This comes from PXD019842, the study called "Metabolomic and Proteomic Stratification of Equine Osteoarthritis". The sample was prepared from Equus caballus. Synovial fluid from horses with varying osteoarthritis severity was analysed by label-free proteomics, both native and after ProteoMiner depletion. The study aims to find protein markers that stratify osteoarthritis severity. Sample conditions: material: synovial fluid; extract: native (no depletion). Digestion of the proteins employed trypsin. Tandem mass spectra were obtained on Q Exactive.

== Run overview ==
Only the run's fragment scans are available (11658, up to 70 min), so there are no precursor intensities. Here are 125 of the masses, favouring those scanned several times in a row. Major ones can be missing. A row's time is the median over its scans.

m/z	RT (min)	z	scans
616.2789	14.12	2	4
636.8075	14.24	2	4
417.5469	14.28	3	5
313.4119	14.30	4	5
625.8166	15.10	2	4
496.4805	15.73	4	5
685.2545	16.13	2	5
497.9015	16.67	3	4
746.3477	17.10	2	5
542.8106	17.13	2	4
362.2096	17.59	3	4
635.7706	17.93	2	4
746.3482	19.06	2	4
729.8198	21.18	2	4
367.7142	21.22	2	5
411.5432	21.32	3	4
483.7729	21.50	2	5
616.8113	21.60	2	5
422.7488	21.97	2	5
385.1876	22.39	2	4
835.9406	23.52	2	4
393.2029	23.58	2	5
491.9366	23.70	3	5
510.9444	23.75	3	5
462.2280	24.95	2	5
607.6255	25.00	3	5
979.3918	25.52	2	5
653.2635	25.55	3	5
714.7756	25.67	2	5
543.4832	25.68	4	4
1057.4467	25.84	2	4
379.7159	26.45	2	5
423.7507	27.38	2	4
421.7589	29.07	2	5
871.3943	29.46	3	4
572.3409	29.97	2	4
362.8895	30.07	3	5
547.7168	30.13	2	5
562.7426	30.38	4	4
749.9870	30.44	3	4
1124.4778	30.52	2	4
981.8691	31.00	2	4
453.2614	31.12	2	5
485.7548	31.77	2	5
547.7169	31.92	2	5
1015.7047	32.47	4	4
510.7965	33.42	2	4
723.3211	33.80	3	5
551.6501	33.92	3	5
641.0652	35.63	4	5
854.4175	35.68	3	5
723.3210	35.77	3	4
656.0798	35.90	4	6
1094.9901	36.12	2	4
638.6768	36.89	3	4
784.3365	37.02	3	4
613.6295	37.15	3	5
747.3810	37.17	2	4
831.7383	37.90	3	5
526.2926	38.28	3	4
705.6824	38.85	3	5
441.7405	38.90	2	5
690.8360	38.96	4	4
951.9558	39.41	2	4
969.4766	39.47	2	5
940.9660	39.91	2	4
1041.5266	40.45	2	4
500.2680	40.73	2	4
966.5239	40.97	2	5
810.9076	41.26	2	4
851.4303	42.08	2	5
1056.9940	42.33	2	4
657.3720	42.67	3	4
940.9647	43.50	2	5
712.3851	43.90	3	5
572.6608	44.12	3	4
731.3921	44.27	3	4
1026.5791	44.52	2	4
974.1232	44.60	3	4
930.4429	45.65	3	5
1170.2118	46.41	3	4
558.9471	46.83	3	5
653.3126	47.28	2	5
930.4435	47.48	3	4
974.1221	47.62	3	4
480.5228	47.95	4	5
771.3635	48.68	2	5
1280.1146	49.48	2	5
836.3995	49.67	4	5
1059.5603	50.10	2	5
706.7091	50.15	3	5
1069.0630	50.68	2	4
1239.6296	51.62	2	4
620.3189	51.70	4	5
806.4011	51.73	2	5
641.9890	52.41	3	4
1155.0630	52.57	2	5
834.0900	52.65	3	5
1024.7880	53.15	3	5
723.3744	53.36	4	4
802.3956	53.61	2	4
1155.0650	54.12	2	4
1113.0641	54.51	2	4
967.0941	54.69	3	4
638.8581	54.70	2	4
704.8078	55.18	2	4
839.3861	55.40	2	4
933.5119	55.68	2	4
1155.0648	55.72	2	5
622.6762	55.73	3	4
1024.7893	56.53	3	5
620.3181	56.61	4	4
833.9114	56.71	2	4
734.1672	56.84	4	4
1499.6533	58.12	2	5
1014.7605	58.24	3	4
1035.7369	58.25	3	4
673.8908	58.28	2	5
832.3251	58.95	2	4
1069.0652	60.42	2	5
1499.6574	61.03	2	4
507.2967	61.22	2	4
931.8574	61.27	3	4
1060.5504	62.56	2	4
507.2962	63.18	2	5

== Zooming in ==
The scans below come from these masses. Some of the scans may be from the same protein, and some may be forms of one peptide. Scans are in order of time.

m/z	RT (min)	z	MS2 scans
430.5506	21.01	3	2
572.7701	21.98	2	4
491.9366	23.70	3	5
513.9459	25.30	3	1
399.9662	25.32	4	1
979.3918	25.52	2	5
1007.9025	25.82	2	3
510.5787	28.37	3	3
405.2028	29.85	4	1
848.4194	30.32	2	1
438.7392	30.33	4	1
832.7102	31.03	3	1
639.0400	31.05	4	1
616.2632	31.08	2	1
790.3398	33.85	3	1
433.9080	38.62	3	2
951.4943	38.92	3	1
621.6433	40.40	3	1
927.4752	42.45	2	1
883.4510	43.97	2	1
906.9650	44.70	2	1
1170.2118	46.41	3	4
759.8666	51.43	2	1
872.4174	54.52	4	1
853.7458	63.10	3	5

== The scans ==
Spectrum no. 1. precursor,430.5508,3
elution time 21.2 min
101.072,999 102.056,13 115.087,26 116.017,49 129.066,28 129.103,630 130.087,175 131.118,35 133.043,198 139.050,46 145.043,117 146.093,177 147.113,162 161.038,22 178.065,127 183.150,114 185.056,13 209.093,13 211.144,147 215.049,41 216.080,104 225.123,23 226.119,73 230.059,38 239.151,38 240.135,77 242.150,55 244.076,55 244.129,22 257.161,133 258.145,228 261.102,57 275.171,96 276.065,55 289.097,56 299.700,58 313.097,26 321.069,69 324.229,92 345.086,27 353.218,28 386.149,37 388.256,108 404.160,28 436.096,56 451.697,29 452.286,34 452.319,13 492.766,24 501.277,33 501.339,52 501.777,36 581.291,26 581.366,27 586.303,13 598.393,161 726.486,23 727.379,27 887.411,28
Rank 1: (+57.02)-AC(+57.02)C(+57.02)DKPLLQK
P(correct): 90%
Protein: Albumin (ALB, P35747)
Matched peaks:
101.072  a1
129.066  b1
129.103  y1-H2O
130.087  y1-NH3
133.043  imm. C(cam)
147.113  y1
183.150  internal PL-CO
211.144  internal PL
242.150  internal LQ
244.129  internal DK
257.161  y2-H2O
258.145  y2-NH3
261.102  a2
275.171  y2
276.065  internal C(+57.02)D
289.097  b2
299.700  y5^2
321.069  internal C(+57.02)C(+57.02)
324.229  internal PLL
386.149  b6-H2O^2
388.256  y3
404.160  internal C(+57.02)DK
436.096  internal C(+57.02)C(+57.02)D
451.697  b7^2
452.286  internal PLLQ
492.766  y8-NH3^2
501.277  y8^2
501.339  y4
501.777  y8^2 13C
581.291  y9^2
581.366  y5-NH3
598.393  y5
726.486  y6

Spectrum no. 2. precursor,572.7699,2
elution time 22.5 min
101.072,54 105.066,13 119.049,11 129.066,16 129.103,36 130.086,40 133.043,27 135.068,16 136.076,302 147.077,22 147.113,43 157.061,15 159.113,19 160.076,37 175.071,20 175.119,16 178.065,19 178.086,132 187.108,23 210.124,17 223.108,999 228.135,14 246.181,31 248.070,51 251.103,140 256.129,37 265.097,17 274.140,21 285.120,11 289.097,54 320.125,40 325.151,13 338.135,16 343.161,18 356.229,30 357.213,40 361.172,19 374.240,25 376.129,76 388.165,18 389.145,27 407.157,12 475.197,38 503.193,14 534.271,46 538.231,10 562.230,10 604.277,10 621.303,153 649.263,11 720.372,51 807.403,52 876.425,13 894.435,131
Rank 1: SYSSVSC(+57.02)QVK
P(correct): 99%
Protein: Immmunoglobulin lambda light chain variable region (IGL, A0A0A1E4R8)
Matched peaks:
101.072  imm. Q
129.103  y1-H2O
130.086  y1-NH3
133.043  imm. C(cam)
136.076  imm. Y
147.077  internal SS-CO
147.113  y1
157.061  internal SS-H2O
159.113  internal SV-CO
175.071  internal SS
187.108  internal SV
223.108  a2
228.135  internal QV
246.181  y2
248.070  internal SC(+57.02)
251.103  b2
256.129  internal SSV-H2O
274.140  internal SSV
289.097  internal C(+57.02)Q
320.125  b3-H2O
338.135  b3
356.229  y3-H2O
357.213  y3-NH3
361.172  internal SSVS
374.240  y3
376.129  internal SC(+57.02)Q
388.165  internal C(+57.02)QV
407.157  b4-H2O
475.197  internal VSC(+57.02)Q
534.271  y4
604.277  y5-NH3
621.303  y5
720.372  y6
807.403  y7
876.425  y8-H2O
894.435  y8

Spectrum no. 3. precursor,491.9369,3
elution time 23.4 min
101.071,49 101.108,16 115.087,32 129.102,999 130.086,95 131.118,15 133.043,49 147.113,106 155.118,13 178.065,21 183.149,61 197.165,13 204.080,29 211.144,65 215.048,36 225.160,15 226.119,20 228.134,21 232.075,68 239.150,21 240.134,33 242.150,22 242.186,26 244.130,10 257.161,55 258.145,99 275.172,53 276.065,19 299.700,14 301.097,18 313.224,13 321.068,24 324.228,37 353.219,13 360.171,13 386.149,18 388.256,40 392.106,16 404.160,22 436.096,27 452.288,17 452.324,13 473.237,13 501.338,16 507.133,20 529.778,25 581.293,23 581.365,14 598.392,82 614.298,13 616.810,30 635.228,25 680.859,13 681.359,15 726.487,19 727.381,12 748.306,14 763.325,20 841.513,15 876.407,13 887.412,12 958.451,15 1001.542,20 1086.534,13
Against scan 1, the neutral mass is about 184.16 Da heavier. Shared peaks include that scan's y1, y2, y3, y4, y5, y5^2, y6 and y9^2. Shifted by that mass: scan 1's b1 to 313.224 (b3 here).
Rank 1: LKAC(+57.02)C(+57.02)DKPLLQK
P(correct): 99%
Protein: Albumin (ALB, P35747)
Matched peaks:
101.071  imm. Q
101.108  imm. K
129.102  y1-H2O
130.086  y1-NH3
133.043  imm. C(cam)
147.113  y1
225.160  b2-NH3
242.186  b2
257.161  y2-H2O
258.145  y2-NH3
275.172  y2
299.700  y5^2
313.224  b3
324.228  internal PLL
360.171  internal KAC(+57.02)
388.256  y3
392.106  internal AC(+57.02)C(+57.02)
404.160  internal C(+57.02)DK
436.096  internal C(+57.02)C(+57.02)D
452.288  internal PLLQ
452.324  internal KPLL
501.338  y4
507.133  internal AC(+57.02)C(+57.02)D
581.293  y9^2
581.365  y5-NH3
598.392  y5
616.810  y10^2
680.859  y11^2
681.359  y11^2 13C
726.487  y6
748.306  b6
841.513  y7
876.407  b7
1001.542  y8
1086.534  b9

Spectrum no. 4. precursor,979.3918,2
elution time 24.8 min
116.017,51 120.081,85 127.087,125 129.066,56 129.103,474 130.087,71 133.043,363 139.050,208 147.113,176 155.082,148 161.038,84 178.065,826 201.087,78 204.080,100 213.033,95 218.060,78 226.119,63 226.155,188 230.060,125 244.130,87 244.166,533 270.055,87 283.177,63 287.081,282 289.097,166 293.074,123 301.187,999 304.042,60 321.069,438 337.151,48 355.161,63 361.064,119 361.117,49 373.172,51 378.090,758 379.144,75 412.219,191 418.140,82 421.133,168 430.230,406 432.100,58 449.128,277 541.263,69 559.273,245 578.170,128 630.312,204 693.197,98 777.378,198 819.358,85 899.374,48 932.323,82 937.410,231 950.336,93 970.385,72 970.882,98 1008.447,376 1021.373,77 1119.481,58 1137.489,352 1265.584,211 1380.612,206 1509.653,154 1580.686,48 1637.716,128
Rank 1: C(+57.02)C(+57.02)GAEDKEAC(+57.02)FAEEGPK
P(correct): 99%
Protein: a variant or close relative of Albumin (ALB, P35747)
Matched peaks:
120.081  imm. F
127.087  internal GP-CO
129.066  internal GA
129.103  y1-H2O
130.087  y1-NH3
133.043  a1
147.113  y1
155.082  internal GP
201.087  internal AE
218.060  internal C(+57.02)G
226.155  y2-H2O
244.130  internal DK
244.166  y2
283.177  y3-H2O
289.097  internal C(+57.02)GA
293.074  a2
301.187  y3
321.069  b2
355.161  internal EDK-H2O
361.117  internal EAC(+57.02)
373.172  internal EDK
378.090  b3
379.144  internal AC(+57.02)F
412.219  y4-H2O
418.140  internal C(+57.02)GAE
421.133  a4
430.230  y4
449.128  b4
541.263  y5-H2O
559.273  y5
578.170  b5
630.312  y6
693.197  b6
777.378  y7
819.358  y15^2
899.374  y16^2
932.323  b8-H2O
937.410  y8
950.336  b8
970.385  parent-H2O^2
970.882  parent-NH3^2
1008.447  y9
1021.373  b9
1119.481  y10-H2O
1137.489  y10
1265.584  y11
1380.612  y12
1509.653  y13
1580.686  y14
1637.716  y15

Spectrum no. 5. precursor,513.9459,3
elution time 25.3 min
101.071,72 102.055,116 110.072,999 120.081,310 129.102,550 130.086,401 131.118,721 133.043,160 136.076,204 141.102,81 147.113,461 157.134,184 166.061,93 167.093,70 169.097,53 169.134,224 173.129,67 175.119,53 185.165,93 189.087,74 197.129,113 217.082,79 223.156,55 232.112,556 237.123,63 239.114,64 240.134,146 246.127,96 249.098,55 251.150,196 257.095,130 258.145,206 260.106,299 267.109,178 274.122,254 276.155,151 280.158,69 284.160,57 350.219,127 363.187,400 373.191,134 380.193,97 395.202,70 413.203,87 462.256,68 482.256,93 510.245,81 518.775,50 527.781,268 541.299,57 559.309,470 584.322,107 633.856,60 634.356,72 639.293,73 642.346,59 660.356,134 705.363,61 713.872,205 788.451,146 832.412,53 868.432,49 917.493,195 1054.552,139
Rank 1: LC(+57.02)VLHEKTPVSEK
P(correct): 99%
Protein: Albumin (ALB, P35747)
Matched peaks:
102.055  imm. E
110.072  imm. H
129.102  y1-H2O
130.086  y1-NH3
133.043  imm. C(cam)
147.113  y1
169.134  internal PV-CO
189.087  internal SE-CO
197.129  internal PV
217.082  internal SE
223.156  internal LH-CO
232.112  internal C(+57.02)V-CO
239.114  internal HE-CO
246.127  a2
249.098  internal HE-H2O
251.150  internal LH
258.145  y2-H2O
260.106  internal C(+57.02)V
267.109  internal HE
274.122  b2
276.155  y2
280.158  y5^2
284.160  internal PVS
350.219  internal VLH
363.187  y3
373.191  b3
380.193  internal LHE
395.202  internal HEK
413.203  internal PVSE
462.256  y4
482.256  b8-H2O^2
510.245  internal C(+57.02)VLH
518.775  y9-H2O^2
527.781  y9^2
541.299  y5-H2O
559.309  y5
584.322  y10^2
633.856  y11^2
634.356  y11^2 13C
642.346  y6-H2O
660.356  y6
705.363  y12-NH3^2
713.872  y12^2
788.451  y7
917.493  y8
1054.552  y9

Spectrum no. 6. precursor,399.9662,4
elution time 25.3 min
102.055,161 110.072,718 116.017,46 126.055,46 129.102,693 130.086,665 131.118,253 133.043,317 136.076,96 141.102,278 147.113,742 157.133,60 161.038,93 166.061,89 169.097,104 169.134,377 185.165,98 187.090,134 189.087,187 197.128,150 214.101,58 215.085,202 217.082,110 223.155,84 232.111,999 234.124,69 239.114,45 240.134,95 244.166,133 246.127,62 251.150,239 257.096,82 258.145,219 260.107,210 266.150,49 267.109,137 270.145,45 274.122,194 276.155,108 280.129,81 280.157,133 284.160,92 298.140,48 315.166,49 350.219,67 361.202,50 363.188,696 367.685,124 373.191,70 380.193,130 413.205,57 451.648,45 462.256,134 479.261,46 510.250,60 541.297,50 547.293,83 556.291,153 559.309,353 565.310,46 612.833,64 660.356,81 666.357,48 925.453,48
Rank 1: LC(+57.02)VLH(+57.02)EKTPVSEK
P(correct): 40%
Other contenders: LC(+57.02)VLHEK(+57.02)TPVSEK (confidence 20%); LC(+57.02)VLHE(+57.02)KTPVSEK (confidence 10%); anything else (confidence 30%)
Localization is not certain.
Protein: Albumin (ALB, P35747), if the peptide is right
Matched peaks (first sequence):
102.055  imm. E
110.072  imm. H
129.102  y1-H2O
130.086  y1-NH3
133.043  imm. C(cam)
147.113  y1
169.134  internal PV-CO
189.087  internal SE-CO
197.128  internal PV
217.082  internal SE
232.111  internal C(+57.02)V-CO
246.127  a2
258.145  y2-H2O
260.107  internal C(+57.02)V
266.150  internal PVS-H2O
274.122  b2
276.155  y2
280.157  y5^2
284.160  internal PVS
363.188  y3
373.191  b3
413.205  internal PVSE
462.256  y4
541.297  y5-H2O
556.291  y9^2
559.309  y5
565.310  internal LH(+57.02)EK
612.833  y10^2
660.356  y6

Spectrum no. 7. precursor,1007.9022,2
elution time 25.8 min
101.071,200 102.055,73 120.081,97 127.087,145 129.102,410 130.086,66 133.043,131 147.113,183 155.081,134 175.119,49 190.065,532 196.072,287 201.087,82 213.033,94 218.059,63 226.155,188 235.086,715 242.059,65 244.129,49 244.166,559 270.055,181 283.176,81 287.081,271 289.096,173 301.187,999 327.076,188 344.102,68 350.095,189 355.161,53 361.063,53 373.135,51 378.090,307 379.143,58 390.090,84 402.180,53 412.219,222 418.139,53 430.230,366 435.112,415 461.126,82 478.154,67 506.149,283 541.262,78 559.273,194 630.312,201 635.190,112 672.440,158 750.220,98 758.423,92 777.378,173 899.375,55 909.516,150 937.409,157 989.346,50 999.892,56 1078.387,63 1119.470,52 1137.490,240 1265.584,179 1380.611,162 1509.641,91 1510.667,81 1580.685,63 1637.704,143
Compared with scan 4, the neutral mass is about 57.02 Da heavier. Shared peaks include scan 4's y8, y10, y11, y12, y13, y14, y15 and y16^2. Shifted by that mass: that scan's b2 to 378.090, b3 to 435.112, b4 to 506.149, b5 to 635.190, b6 to 750.220.
Rank 1: (+57.02)-C(+57.02)C(+57.02)GAEDKEAC(+57.02)FAEEGPK
P(correct): 90%
Protein: a variant or close relative of Albumin (ALB, P35747)
Matched peaks:
102.055  imm. E
120.081  imm. F
127.087  internal GP-CO
129.102  y1-H2O
130.086  y1-NH3
133.043  imm. C(cam)
147.113  y1
155.081  internal GP
190.065  a1
201.087  internal AE
218.059  b1
226.155  y2-H2O
244.129  internal DK
244.166  y2
283.176  y3-H2O
289.096  internal C(+57.02)GA
301.187  y3
350.095  a2
373.135  internal GAED
378.090  b2
379.143  internal AC(+57.02)F
412.219  y4-H2O
418.139  internal C(+57.02)GAE
430.230  y4
435.112  b3
478.154  a4
506.149  b4
541.262  y5-H2O
559.273  y5
630.312  y6
635.190  b5
750.220  b6
777.378  y7
899.375  y16^2
937.409  y8
989.346  b8-H2O
1078.387  b9
1119.470  y10-H2O
1137.490  y10
1265.584  y11
1380.611  y12
1509.641  y13
1580.685  y14
1637.704  y15

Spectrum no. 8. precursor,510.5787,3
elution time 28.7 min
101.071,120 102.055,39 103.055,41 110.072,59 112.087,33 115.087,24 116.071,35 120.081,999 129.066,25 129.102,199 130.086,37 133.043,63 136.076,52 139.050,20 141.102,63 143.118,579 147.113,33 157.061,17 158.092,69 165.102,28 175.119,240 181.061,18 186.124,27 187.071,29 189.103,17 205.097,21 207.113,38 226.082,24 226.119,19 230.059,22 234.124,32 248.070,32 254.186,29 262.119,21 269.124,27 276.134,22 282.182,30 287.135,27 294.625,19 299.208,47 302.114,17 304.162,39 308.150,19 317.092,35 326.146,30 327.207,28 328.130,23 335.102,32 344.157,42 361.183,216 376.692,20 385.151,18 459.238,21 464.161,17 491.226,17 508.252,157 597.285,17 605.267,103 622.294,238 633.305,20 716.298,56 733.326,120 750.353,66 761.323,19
Rank 1: (+57.02)-LKC(+57.02)SSFQNFGER
P(correct): 60%
Other contenders: LK(+57.02)C(+57.02)SSFQNFGER (confidence 15%); anything else (confidence 25%)
Localization is not certain.
Protein: Albumin (ALB, P35747), if the peptide is right
Matched peaks (first sequence):
101.071  imm. Q
102.055  imm. E
112.087  imm. R-NH3
120.081  imm. F
133.043  imm. C(cam)
141.102  b2-H2O^2
143.118  a1
158.092  y1-NH3
175.119  y1
187.071  internal GE
205.097  internal FG
230.059  internal C(+57.02)S-H2O
234.124  internal NF-CO
248.070  internal C(+57.02)S
262.119  internal NF
276.134  internal FQ
282.182  b2-NH3
287.135  y2-NH3
299.208  b2
304.162  y2
308.150  b5-H2O^2
317.092  internal C(+57.02)SS-H2O
335.102  internal C(+57.02)SS
344.157  y3-NH3
361.183  y3
459.238  b3
491.226  y4-NH3
508.252  y4
605.267  y5-NH3
622.294  y5
633.305  b5
733.326  y6-NH3
750.353  y6

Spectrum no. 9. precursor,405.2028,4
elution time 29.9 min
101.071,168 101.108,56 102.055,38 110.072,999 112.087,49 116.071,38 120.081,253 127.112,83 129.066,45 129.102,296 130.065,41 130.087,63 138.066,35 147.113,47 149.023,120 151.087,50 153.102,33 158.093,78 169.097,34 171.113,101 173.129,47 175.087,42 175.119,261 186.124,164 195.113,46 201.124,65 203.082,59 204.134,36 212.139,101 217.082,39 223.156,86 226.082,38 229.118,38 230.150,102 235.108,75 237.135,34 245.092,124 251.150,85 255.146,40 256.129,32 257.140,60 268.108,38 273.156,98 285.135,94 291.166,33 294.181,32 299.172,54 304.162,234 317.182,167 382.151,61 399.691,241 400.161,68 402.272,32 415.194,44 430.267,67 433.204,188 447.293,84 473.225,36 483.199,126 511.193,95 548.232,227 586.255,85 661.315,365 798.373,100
Rank 1: KTSLQDFHLDEER
P(correct): 99%
Protein: Serpin family F member 1 (SERPINF1, A0A9L0TIY3)
Matched peaks:
101.071  imm. Q
101.108  a1
102.055  imm. E
110.072  imm. H
112.087  imm. R-NH3
120.081  imm. F
158.093  y1-NH3
173.129  internal SL-CO
175.119  y1
201.124  internal SL
212.139  b2-H2O
223.156  internal HL-CO
229.118  internal LD
230.150  b2
251.150  internal HL
257.140  internal FH-CO
285.135  internal FH
299.172  b3-H2O
304.162  y2
317.182  b3
399.691  y6^2
400.161  internal DFH
402.272  a4
415.194  y3-H2O
430.267  b4
433.204  y3
473.225  y7^2
548.232  y4
586.255  y9-NH3^2
661.315  y5
798.373  y6

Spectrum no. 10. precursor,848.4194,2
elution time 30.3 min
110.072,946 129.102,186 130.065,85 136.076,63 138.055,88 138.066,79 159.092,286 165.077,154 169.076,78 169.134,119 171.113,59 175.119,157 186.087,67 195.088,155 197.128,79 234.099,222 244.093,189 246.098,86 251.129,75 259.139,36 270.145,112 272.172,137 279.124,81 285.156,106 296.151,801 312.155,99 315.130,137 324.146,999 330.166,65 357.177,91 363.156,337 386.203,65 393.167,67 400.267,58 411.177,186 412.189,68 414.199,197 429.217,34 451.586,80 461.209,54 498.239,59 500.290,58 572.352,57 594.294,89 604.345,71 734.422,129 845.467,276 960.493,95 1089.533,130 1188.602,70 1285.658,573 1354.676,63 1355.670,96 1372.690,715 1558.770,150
Rank 1: HWSPVEDIC(+57.02)TAKPR
P(correct): 99%
Protein: Antithrombin-III (SERPINC1, A0A9L0S3J2)
Matched peaks:
110.072  imm. H
159.092  imm. W
169.134  internal PV-CO
175.119  y1
197.128  internal PV
272.172  y2
296.151  a2
324.146  b2
393.167  b3-H2O
400.267  y3
411.177  b3
572.352  y5
845.467  y7
960.493  y8
1089.533  y9
1188.602  y10
1285.658  y11
1354.676  y12-H2O
1355.670  y12-NH3
1372.690  y12
1558.770  y13

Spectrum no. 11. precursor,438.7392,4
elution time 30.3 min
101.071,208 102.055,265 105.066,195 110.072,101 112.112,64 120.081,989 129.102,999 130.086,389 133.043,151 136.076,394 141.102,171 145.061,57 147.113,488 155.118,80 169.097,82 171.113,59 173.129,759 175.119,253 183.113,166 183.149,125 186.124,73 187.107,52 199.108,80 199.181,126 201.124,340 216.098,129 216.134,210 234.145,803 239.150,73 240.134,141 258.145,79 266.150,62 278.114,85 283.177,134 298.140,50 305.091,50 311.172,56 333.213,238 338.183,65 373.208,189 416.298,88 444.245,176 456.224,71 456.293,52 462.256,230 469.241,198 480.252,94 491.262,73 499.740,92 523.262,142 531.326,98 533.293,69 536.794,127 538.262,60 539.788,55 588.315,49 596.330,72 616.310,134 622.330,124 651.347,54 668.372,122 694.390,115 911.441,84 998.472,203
Rank 1: (+57.02)-LSQKFPKADFAEVSK
P(correct): 60%
Other contenders: anything else (confidence 40%)
Protein: Albumin (ALB, P35747), if the peptide is right
Matched peaks:
101.071  imm. Q
102.055  imm. E
120.081  imm. F
129.102  y1-H2O
130.086  y1-NH3
147.113  y1
171.113  b1
216.134  y2-H2O
234.145  y2
240.134  b2-H2O
258.145  b2
333.213  y3
444.245  y4-H2O
462.256  y4
491.262  internal SQKF
533.293  y5
536.794  b9^2

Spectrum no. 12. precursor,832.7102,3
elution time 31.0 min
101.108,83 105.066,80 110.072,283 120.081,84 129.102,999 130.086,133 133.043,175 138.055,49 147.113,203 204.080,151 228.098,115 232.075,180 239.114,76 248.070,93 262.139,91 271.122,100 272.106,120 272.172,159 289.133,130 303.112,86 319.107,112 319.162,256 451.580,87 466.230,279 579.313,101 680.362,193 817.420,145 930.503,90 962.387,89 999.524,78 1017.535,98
Rank 1: KC(+57.02)AADESAENC(+57.02)DKSLHTLFGDK
P(correct): 99%
Protein: Albumin (ALB, P35747)
Matched peaks:
101.108  a1
110.072  imm. H
120.081  imm. F
129.102  y1-H2O
130.086  y1-NH3
133.043  imm. C(cam)
147.113  y1
204.080  internal C(+57.02)A-CO
232.075  internal C(+57.02)A
239.114  internal HT
262.139  y2
271.122  b2-H2O
272.106  b2-NH3
289.133  b2
303.112  internal C(+57.02)AA
319.162  y3
466.230  y4
579.313  y5
680.362  y6
817.420  y7
930.503  y8
962.387  b9
999.524  y9-H2O
1017.535  y9

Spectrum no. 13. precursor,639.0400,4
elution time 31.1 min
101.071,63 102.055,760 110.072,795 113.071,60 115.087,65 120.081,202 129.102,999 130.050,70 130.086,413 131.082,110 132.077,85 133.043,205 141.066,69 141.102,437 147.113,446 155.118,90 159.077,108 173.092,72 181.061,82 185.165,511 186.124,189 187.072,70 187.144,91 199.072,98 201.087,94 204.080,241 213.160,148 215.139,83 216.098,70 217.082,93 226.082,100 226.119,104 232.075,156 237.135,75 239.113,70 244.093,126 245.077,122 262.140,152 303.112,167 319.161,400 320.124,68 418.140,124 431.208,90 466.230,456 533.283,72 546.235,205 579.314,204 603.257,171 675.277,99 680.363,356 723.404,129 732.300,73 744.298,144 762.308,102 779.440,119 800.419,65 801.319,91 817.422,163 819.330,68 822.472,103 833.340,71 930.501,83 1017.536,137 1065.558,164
Rank 1: (+57.02)-KC(+57.02)AADESAENC(+57.02)DKSLHTLFGDK
P(correct): 35%
Other contenders: KC(+57.02)AADESAENC(+57.02)DK(+57.02)SLHTLFGDK (confidence 15%); KC(+57.02)AADESAE(+57.02)NC(+57.02)DKSLHTLFGDK (confidence 10%); KC(+57.02)AADESAENC(+57.02)D(+57.02)KSLHTLFGDK (confidence 5%); anything else (confidence 35%)
Localization is not certain.
Protein: Albumin (ALB, P35747), if the peptide is right
Matched peaks (first sequence):
102.055  imm. E
110.072  imm. H
120.081  imm. F
129.102  y1-H2O
130.086  y1-NH3
133.043  imm. C(cam)
147.113  y1
186.124  b1
262.140  y2
303.112  internal C(+57.02)AA
319.161  y3
320.124  internal FGD
418.140  internal C(+57.02)AAD
466.230  y4
579.314  y5
603.257  b5
680.363  y6
732.300  b6
801.319  b7-H2O
817.422  y7
819.330  b7
930.501  y8
1017.536  y9

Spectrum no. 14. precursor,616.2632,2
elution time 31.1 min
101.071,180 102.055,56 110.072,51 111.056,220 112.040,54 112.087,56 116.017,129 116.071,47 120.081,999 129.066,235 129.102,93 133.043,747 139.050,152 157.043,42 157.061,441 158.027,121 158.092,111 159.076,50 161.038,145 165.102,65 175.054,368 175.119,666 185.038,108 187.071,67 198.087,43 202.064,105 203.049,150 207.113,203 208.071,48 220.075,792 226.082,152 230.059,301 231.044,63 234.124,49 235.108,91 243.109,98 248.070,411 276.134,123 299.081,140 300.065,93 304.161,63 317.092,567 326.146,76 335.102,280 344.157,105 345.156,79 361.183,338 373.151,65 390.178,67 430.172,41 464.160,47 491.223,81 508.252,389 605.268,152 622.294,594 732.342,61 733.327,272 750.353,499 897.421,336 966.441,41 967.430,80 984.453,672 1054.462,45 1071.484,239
Rank 1: C(+57.02)SSFQNFGER
P(correct): 99%
Protein: Albumin (ALB, P35747)
Matched peaks:
101.071  imm. Q
102.055  imm. E
112.087  imm. R-NH3
120.081  imm. F
133.043  a1
158.092  y1-NH3
159.076  internal GE-CO
175.119  y1
187.071  internal GE
207.113  internal SF-CO
220.075  a2
230.059  b2-H2O
235.108  internal SF
243.109  internal QN
248.070  b2
276.134  internal FQ
304.161  y2
317.092  b3-H2O
335.102  b3
344.157  y3-NH3
361.183  y3
390.178  internal FQN
464.160  b4-H2O
491.223  y4-NH3
508.252  y4
605.268  y5-NH3
622.294  y5
732.342  y6-H2O
733.327  y6-NH3
750.353  y6
897.421  y7
966.441  y8-H2O
967.430  y8-NH3
984.453  y8
1054.462  y9-NH3
1071.484  y9

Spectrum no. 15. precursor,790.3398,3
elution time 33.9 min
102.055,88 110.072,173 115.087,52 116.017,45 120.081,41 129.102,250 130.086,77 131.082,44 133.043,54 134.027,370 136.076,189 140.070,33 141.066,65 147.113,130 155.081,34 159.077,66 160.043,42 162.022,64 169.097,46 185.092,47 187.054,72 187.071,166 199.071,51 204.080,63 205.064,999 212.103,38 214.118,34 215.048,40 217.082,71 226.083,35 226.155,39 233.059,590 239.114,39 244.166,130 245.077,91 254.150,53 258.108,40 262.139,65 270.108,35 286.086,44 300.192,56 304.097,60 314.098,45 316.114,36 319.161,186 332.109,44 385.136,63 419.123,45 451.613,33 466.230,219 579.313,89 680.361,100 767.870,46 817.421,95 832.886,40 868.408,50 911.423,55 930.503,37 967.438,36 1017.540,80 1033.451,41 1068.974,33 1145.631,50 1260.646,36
Rank 1: no confident match

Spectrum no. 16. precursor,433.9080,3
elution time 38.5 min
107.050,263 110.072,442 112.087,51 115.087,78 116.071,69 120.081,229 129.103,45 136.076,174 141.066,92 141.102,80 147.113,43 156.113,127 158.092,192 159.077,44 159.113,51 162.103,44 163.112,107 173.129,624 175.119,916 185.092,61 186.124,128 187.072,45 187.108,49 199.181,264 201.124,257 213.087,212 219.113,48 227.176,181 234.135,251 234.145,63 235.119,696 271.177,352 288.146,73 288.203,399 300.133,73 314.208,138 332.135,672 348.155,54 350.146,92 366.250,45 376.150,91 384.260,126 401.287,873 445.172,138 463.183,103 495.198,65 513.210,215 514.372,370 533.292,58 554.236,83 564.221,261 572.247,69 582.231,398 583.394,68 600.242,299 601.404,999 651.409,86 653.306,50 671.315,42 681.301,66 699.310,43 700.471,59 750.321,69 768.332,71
Rank 1: HPDYSVSLLLR
P(correct): 99%
Protein: Albumin (ALB, P35747)
Matched peaks:
110.072  imm. H
112.087  imm. R-NH3
136.076  imm. Y
158.092  y1-NH3
159.113  internal SV-CO
173.129  internal SL-CO
175.119  y1
185.092  internal PD-CO
187.108  internal SV
199.181  internal LL-CO
201.124  internal SL
213.087  internal PD
227.176  internal LL
235.119  b2
271.177  y2-NH3
288.203  y2
314.208  internal SLL
332.135  b3-H2O
350.146  b3
376.150  internal PDY
384.260  y3-NH3
401.287  y3
463.183  internal PDYS
495.198  b4-H2O
513.210  b4
514.372  y4
572.247  a5
582.231  b5-H2O
583.394  y5-H2O
600.242  b5
601.404  y5
671.315  a6
681.301  b6-H2O
699.310  b6
700.471  y6
768.332  b7-H2O

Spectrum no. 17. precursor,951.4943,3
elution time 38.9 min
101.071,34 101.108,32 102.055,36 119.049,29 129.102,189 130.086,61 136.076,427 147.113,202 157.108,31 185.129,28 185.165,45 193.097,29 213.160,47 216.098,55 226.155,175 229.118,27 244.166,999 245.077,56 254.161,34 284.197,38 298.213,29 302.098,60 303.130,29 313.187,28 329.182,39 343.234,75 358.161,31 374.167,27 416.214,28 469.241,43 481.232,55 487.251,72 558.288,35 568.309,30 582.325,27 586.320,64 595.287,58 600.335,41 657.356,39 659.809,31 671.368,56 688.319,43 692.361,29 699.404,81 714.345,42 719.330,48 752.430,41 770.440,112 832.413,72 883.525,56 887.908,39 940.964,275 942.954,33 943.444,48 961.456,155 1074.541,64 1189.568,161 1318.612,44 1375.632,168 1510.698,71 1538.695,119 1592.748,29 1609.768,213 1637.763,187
Rank 1: EEVVTVDTWMQGPLKASC(+57.02)LYGQLPK with an M+3 precursor
P(correct): 35%
Other contenders: PEYVYDQNRLQLM(+15.99)TSGILKAQGSPK (confidence 10%); anything else (confidence 55%)
The evidence is split between these peptides.
Protein: Glutathione S-transferase (LOC100053249, F6VSN2), if the peptide is right
Matched peaks (first sequence):
101.071  imm. Q
101.108  imm. K
102.055  a1
129.102  y1-H2O
130.086  y1-NH3
136.076  imm. Y
147.113  y1
226.155  y2-H2O
244.166  y2
358.161  b3
558.288  b5
657.356  b6
1318.612  b11
1375.632  b12

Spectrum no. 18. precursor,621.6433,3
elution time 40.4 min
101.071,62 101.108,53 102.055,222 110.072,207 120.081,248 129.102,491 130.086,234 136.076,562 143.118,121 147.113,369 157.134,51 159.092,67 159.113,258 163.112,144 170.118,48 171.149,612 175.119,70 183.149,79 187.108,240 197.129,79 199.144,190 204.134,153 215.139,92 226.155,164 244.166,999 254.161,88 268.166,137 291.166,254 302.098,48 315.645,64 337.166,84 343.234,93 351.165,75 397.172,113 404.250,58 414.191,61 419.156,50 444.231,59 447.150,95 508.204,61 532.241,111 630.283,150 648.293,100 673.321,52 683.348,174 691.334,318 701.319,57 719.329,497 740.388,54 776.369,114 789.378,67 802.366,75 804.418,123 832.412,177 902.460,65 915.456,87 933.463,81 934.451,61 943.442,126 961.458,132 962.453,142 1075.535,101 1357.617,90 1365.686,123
Rank 1: RPC(+57.02)FSALELD(-18.01)EGYVPK
P(correct): 75%
Other contenders: RPC(+57.02)FSALELDE(-18.01)GYVPK (confidence 10%); anything else (confidence 15%)
Localization is not certain.
Protein: Albumin (ALB, P35747)
Matched peaks (first sequence):
101.108  imm. K
102.055  imm. E
120.081  imm. F
129.102  y1-H2O
130.086  y1-NH3
136.076  imm. Y
147.113  y1
197.129  internal VP
226.155  y2-H2O
244.166  y2
254.161  b2
315.645  b5-H2O^2
343.234  y3
351.165  b6-H2O^2
397.172  internal LD(-18.01)EG
414.191  b3
447.150  internal D(-18.01)EGY
630.283  b5-H2O
648.293  b5
691.334  a6
701.319  b6-H2O
719.329  b6
789.378  y7
804.418  a7
832.412  b7
902.460  y8
933.463  a8
943.442  b8-H2O
961.458  b8
962.453  b8 13C
1357.617  b12

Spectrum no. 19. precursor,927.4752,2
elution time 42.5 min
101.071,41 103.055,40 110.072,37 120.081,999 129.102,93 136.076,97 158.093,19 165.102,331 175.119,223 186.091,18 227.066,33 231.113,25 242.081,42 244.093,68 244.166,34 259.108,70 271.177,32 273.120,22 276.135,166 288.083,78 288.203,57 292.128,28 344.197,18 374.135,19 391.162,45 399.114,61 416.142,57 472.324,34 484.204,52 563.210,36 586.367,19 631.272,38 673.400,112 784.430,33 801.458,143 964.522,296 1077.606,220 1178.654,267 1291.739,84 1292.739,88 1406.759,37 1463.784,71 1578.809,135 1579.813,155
Rank 1: FQDGDLTLYQSNAILR
P(correct): 99%
Protein: Glutathione S-transferase (LOC100053249, F6VSN2)
Matched peaks:
101.071  imm. Q
120.081  imm. F
136.076  imm. Y
158.093  y1-NH3
175.119  y1
244.093  internal QD
259.108  b2-NH3
271.177  y2-NH3
273.120  internal SNA
276.135  b2
288.083  internal DGD
288.203  y2
292.128  internal YQ
374.135  b3-NH3
391.162  b3
416.142  internal QDGD
472.324  y4
563.210  b5
586.367  y5
673.400  y6
784.430  y7-NH3
801.458  y7
964.522  y8
1077.606  y9
1178.654  y10
1291.739  y11
1292.739  y11 13C
1406.759  y12
1463.784  y13
1578.809  y14
1579.813  y14 13C

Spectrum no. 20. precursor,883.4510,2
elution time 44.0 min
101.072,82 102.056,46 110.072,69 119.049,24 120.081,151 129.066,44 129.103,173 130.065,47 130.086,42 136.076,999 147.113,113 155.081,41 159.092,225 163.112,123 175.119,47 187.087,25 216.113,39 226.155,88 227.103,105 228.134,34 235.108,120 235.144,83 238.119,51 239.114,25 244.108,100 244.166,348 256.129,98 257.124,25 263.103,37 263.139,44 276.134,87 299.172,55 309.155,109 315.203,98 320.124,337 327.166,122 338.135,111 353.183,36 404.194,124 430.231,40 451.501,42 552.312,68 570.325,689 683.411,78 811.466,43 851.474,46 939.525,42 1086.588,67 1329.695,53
Rank 1: YSSVGWFQQIPGTAPK
P(correct): 99%
Protein: a variant or close relative of Immmunoglobulin lambda light chain variable region (IGL, A0A0A1E4R8)
Matched peaks:
101.072  imm. Q
120.081  imm. F
129.103  y1-H2O
130.086  y1-NH3
136.076  imm. Y
147.113  y1
155.081  internal PG
159.092  imm. W
216.113  internal GW-CO
226.155  y2-H2O
238.119  internal PGT-H2O
244.108  internal GW
244.166  y2
256.129  internal PGT
257.124  internal QQ
276.134  internal FQ
315.203  y3
320.124  b3-H2O
327.166  internal PGTA
338.135  b3
404.194  internal FQQ
552.312  y6-H2O
570.325  y6
683.411  y7
811.466  y8
939.525  y9
1086.588  y10
1329.695  y12

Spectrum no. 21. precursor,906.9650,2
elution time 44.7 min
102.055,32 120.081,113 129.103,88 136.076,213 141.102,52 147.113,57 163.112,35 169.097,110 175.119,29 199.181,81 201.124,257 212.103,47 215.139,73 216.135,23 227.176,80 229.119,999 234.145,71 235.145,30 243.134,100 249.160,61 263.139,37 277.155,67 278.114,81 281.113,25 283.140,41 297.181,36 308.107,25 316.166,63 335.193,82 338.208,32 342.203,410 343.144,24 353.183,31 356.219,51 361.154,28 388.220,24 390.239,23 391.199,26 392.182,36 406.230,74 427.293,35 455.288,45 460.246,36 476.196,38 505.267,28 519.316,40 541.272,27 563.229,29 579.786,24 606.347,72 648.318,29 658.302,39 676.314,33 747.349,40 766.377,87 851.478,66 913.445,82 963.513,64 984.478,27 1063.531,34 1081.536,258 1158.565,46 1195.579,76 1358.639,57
Rank 1: VELLYNPAFC(+57.02)SLATSK
P(correct): 99%
Protein: Complement C3 (C3, A0A9L0RG95)
Matched peaks:
102.055  imm. E
120.081  imm. F
129.103  y1-H2O
136.076  imm. Y
141.102  internal PA-CO
147.113  y1
169.097  internal PA
199.181  internal LL-CO
201.124  a2
212.103  internal NP
215.139  internal EL-CO
216.135  y2-H2O
227.176  internal LL
229.119  b2
234.145  y2
243.134  internal EL
249.160  internal LY-CO
277.155  internal LY
278.114  internal YN
283.140  internal NPA
308.107  internal FC(+57.02)
316.166  internal PAF
335.193  y3
338.208  internal ELL-H2O
342.203  b3
343.144  internal C(+57.02)SL-H2O
356.219  internal ELL
361.154  internal C(+57.02)SL
388.220  y4-H2O
390.239  internal LLY
391.199  internal LYN
406.230  y4
427.293  a4
455.288  b4
476.196  internal PAFC(+57.02)
519.316  y5
541.272  y10^2
563.229  internal PAFC(+57.02)S
606.347  y6
676.314  internal PAFC(+57.02)SL
766.377  y7
913.445  y8
984.478  y9
1063.531  y10-H2O
1081.536  y10
1195.579  y11
1358.639  y12

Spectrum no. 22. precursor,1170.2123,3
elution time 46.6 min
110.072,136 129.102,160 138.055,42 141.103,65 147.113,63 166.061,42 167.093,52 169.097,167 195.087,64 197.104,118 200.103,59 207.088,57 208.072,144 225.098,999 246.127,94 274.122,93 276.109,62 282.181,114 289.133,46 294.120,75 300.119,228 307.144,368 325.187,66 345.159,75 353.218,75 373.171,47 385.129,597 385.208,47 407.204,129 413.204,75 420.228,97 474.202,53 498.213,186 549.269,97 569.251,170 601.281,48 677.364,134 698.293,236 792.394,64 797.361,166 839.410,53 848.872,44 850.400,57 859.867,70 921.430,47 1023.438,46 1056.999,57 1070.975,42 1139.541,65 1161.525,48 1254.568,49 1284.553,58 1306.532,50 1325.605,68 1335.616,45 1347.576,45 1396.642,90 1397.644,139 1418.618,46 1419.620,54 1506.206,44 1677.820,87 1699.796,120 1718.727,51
Rank 1: unknown

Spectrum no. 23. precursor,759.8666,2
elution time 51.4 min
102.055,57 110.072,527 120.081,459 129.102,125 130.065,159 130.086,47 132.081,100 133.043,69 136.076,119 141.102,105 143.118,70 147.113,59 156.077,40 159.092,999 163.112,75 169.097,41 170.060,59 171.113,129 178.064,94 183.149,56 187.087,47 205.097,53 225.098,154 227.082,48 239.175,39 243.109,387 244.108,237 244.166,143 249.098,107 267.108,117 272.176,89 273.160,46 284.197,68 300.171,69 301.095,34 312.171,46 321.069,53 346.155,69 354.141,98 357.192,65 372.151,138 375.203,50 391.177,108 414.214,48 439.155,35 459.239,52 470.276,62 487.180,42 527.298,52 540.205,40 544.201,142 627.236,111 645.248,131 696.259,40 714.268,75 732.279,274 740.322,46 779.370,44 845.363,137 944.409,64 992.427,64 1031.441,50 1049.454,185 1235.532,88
Rank 1: LGIWGFLSTGDEHS
P(correct): 99%
Protein: Carboxylic ester hydrolase (LOC100050685, A0A9L0SFT5)
Matched peaks:
102.055  imm. E
110.072  imm. H
120.081  imm. F
143.118  a2
159.092  imm. W
171.113  b2
205.097  internal GF
225.098  y2-H2O
243.109  y2
244.108  internal WG
249.098  internal EH-H2O
267.108  internal EH
272.176  internal IW-CO
284.197  b3
300.171  internal IW
354.141  y3-H2O
357.192  internal GIW
372.151  y3
391.177  internal WGF
414.214  internal GIWG
439.155  internal GDEH
470.276  b4
487.180  y4
527.298  b5
544.201  y5
627.236  y6-H2O
645.248  y6
714.268  y7-H2O
732.279  y7
845.363  y8
992.427  y9
1031.441  y10-H2O
1049.454  y10
1235.532  y11

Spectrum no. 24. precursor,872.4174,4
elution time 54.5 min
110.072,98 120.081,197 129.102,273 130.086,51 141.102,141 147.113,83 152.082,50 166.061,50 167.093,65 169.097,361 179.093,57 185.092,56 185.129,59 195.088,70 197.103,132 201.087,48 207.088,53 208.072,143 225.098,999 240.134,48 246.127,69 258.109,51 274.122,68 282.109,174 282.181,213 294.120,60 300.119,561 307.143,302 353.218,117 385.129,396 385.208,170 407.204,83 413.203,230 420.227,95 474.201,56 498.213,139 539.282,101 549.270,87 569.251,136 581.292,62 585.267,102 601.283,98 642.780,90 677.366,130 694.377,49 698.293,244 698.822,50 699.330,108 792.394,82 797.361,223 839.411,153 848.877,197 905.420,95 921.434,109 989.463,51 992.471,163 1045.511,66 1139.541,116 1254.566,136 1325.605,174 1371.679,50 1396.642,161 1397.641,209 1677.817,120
Rank 1: SHC(+57.02)IAEVKEDDLPSDLPALAADFAEDKEIC(+57.02)K
P(correct): 99%
Protein: Albumin (ALB, P35747)
Matched peaks:
110.072  imm. H
120.081  imm. F
129.102  y1-H2O
130.086  y1-NH3
141.102  internal PA-CO
147.113  y1
169.097  internal PA
185.092  internal PS
185.129  internal IA
197.103  a2
201.087  internal AE
207.088  b2-H2O
225.098  b2
246.127  internal C(+57.02)I-CO
258.109  internal AAD
274.122  internal C(+57.02)I
282.109  internal PSD-H2O
282.181  internal LPA
300.119  internal PSD
307.143  y2
353.218  internal PALA
385.129  b3
413.203  internal DLPS
420.227  y3
474.201  internal C(+57.02)IAE
498.213  b4
539.282  internal PALAAD
549.270  y4
569.251  b5
581.292  internal PSDLPA
585.267  b10^2
642.780  b11^2
677.366  y5
698.293  b6
698.822  y12^2
792.394  y6
797.361  b7
839.411  y15^2
848.877  b15^2
905.420  b16^2
921.434  y7
989.463  b18^2
992.471  y8
1045.511  y19^2
1139.541  y9
1254.566  y10
1325.605  y11
1396.642  y12
1397.641  b12
1677.817  y15

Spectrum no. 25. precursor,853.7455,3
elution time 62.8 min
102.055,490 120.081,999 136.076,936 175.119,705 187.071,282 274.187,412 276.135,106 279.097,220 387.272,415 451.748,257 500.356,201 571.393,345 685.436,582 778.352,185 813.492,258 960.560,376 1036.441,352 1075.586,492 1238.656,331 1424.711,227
Rank 1: KNC(+57.02)DLFEEVGEYDFQNALIVR
P(correct): 99%
Protein: Albumin (ALB, P35747)
Matched peaks:
102.055  imm. E
120.081  imm. F
136.076  imm. Y
175.119  y1
187.071  internal GE
274.187  y2
276.135  internal FQ
279.097  internal YD
387.272  y3
500.356  y4
571.393  y5
685.436  y6
778.352  b6
813.492  y7
960.560  y8
1036.441  b8
1075.586  y9
1238.656  y10
1424.711  y12

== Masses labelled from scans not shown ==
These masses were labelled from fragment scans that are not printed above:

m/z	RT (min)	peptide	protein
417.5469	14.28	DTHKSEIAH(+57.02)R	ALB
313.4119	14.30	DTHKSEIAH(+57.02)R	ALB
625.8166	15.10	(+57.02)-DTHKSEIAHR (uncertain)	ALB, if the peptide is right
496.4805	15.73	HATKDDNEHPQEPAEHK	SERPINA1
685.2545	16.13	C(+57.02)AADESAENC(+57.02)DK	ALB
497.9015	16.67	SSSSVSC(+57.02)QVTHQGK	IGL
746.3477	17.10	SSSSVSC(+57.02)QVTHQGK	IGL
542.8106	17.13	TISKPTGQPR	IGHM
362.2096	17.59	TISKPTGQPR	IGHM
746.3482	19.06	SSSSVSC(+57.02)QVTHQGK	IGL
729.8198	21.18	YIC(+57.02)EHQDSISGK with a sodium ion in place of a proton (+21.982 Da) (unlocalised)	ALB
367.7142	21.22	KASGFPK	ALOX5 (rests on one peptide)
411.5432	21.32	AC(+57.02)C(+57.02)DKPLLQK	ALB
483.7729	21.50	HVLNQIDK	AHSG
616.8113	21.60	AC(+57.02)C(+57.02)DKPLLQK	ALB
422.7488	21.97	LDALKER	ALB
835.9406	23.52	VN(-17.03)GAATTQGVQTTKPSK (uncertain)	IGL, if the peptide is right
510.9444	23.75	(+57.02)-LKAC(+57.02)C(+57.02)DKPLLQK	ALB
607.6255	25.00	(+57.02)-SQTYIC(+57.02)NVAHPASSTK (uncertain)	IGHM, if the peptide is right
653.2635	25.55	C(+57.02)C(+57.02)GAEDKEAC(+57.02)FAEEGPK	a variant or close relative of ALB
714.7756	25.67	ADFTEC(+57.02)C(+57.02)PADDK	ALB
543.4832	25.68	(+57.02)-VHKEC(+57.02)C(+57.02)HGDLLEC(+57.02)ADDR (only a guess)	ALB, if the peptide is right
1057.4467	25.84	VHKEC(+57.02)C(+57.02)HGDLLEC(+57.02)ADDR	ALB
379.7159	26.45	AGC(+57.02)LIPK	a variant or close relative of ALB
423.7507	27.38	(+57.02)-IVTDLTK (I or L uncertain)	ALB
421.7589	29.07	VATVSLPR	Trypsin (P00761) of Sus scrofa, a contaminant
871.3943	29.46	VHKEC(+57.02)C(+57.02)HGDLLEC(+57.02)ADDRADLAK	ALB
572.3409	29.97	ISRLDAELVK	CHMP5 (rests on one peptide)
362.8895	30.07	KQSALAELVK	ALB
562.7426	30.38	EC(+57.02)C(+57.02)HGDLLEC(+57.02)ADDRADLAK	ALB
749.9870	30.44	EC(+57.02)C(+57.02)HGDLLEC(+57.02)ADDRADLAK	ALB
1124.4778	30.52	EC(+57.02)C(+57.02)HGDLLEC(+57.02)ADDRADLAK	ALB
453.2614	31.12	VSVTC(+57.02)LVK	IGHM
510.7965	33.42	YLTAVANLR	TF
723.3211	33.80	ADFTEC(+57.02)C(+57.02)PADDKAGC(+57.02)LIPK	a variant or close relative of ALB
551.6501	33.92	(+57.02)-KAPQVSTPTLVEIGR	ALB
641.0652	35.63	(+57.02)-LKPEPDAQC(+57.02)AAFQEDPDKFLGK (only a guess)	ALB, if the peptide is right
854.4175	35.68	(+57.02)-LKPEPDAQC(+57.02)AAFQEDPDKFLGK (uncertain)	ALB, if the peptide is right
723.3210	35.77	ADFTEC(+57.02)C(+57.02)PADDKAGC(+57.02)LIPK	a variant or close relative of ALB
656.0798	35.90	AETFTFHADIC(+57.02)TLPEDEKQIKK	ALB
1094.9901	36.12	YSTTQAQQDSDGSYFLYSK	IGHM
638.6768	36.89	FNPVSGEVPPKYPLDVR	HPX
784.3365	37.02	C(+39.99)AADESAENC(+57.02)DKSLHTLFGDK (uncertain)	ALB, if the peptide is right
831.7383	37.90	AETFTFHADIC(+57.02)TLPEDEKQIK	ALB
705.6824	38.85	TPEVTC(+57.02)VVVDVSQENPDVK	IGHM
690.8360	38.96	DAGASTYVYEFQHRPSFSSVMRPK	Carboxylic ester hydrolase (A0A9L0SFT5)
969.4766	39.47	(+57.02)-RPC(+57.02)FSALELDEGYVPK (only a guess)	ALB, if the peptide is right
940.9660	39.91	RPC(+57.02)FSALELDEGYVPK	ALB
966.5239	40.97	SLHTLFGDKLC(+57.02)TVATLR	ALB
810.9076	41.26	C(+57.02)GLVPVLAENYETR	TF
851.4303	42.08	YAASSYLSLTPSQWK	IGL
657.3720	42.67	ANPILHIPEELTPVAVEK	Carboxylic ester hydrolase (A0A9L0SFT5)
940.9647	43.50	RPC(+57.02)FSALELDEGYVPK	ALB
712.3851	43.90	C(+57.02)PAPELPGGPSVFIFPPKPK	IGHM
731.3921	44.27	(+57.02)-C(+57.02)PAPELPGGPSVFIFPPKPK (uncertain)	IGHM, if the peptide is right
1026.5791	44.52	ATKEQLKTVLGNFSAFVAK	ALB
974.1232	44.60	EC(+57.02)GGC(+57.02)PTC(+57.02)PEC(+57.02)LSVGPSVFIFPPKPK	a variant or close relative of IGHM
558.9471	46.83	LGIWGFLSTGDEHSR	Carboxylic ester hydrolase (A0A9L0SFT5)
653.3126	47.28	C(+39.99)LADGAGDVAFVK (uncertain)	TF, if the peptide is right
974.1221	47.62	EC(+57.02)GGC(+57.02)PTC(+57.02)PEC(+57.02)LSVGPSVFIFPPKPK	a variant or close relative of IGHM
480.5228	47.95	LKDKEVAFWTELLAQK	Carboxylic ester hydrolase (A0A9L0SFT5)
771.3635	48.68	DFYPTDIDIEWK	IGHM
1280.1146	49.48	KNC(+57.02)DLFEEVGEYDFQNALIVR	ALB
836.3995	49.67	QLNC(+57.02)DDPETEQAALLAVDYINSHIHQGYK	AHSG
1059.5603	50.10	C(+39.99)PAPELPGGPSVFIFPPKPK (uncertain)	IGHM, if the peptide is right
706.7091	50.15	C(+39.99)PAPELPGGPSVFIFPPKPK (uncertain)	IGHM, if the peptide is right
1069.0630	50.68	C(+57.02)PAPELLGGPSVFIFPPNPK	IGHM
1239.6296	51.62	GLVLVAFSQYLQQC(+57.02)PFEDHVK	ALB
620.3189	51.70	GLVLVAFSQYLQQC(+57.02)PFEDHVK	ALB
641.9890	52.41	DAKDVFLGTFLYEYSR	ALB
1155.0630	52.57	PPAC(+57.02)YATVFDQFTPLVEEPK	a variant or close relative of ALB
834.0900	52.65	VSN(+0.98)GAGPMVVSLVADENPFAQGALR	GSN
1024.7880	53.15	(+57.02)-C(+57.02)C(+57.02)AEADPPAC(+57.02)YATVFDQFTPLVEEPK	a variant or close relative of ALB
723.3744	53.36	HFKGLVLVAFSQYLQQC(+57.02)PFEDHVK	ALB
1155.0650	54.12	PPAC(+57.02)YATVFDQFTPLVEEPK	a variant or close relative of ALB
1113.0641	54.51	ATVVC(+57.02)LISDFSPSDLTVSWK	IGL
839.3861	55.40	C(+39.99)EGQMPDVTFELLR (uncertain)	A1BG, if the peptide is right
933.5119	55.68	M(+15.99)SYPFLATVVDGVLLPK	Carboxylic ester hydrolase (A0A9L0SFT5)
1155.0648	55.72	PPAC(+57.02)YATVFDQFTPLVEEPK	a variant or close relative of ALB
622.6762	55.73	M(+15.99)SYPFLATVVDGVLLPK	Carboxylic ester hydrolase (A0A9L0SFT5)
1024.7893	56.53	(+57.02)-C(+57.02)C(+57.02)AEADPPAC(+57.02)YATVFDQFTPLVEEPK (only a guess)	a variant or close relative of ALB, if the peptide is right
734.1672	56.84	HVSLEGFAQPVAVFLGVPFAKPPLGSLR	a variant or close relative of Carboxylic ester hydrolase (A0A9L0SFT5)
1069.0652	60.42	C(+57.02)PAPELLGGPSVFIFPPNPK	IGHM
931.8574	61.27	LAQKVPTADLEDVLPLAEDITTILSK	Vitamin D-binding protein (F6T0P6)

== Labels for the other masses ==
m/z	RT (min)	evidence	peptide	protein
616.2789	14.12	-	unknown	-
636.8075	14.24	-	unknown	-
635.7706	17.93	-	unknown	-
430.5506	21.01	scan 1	(+57.02)-AC(+57.02)C(+57.02)DKPLLQK	ALB
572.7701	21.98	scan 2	SYSSVSC(+57.02)QVK	IGL
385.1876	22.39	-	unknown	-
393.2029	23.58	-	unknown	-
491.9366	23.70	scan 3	LKAC(+57.02)C(+57.02)DKPLLQK	ALB
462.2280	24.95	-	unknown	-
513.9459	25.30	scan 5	LC(+57.02)VLHEKTPVSEK	ALB
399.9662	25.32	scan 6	LC(+57.02)VLH(+57.02)EKTPVSEK (only a guess)	ALB, if the peptide is right
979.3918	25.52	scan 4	C(+57.02)C(+57.02)GAEDKEAC(+57.02)FAEEGPK	a variant or close relative of ALB
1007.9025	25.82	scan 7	(+57.02)-C(+57.02)C(+57.02)GAEDKEAC(+57.02)FAEEGPK	a variant or close relative of ALB
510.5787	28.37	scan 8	(+57.02)-LKC(+57.02)SSFQNFGER (uncertain)	ALB, if the peptide is right
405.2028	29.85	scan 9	KTSLQDFHLDEER	SERPINF1
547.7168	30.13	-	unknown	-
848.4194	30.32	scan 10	HWSPVEDIC(+57.02)TAKPR	SERPINC1
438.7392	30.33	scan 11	(+57.02)-LSQKFPKADFAEVSK (uncertain)	ALB, if the peptide is right
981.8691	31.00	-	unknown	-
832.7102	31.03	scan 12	KC(+57.02)AADESAENC(+57.02)DKSLHTLFGDK	ALB
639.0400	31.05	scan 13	(+57.02)-KC(+57.02)AADESAENC(+57.02)DKSLHTLFGDK (only a guess)	ALB, if the peptide is right
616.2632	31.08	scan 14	C(+57.02)SSFQNFGER	ALB
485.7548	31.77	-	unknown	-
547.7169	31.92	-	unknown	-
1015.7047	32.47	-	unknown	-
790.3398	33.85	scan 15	unknown	-
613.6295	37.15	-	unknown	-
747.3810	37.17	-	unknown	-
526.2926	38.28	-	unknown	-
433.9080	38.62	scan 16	HPDYSVSLLLR	ALB
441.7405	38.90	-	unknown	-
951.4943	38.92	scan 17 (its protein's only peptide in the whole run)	EEVVTVDTWMQGPLKASC(+57.02)LYGQLPK with an M+3 precursor (only a guess)	Glutathione S-transferase (F6VSN2), if the peptide is right (rests on one peptide)
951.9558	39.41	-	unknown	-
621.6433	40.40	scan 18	RPC(+57.02)FSALELD(-18.01)EGYVPK (site uncertain)	ALB
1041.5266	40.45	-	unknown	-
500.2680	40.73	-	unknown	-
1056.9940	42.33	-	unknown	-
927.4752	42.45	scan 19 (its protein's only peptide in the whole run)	FQDGDLTLYQSNAILR	Glutathione S-transferase (F6VSN2) (rests on one peptide)
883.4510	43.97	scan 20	YSSVGWFQQIPGTAPK	a variant or close relative of IGL
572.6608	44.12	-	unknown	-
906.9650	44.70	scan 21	VELLYNPAFC(+57.02)SLATSK	Complement C3 (A0A9L0RG95)
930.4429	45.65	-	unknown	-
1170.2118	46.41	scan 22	unknown	-
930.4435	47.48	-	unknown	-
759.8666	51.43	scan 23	LGIWGFLSTGDEHS	Carboxylic ester hydrolase (A0A9L0SFT5)
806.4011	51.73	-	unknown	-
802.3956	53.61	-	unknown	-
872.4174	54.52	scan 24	SHC(+57.02)IAEVKEDDLPSDLPALAADFAEDKEIC(+57.02)K	ALB
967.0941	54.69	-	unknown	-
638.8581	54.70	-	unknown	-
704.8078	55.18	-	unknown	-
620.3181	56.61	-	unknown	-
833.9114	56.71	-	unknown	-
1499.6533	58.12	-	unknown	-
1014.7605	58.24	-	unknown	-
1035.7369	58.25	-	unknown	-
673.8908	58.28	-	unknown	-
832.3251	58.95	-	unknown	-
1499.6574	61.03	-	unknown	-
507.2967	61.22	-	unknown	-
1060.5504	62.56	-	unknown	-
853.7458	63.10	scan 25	KNC(+57.02)DLFEEVGEYDFQNALIVR	ALB
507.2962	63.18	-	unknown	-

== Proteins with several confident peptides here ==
- Scans 1, 3, 4, 5, 7, 12, 14, 16, 18, 24 and 25: 10 peptides of Albumin (ALB, P35747) or of its close relatives. Scans 6, 8, 11 and 13 may belong here too.
- Scans 2 and 20: 2 peptides of Immmunoglobulin lambda light chain variable region (IGL, A0A0A1E4R8) or of its close relatives.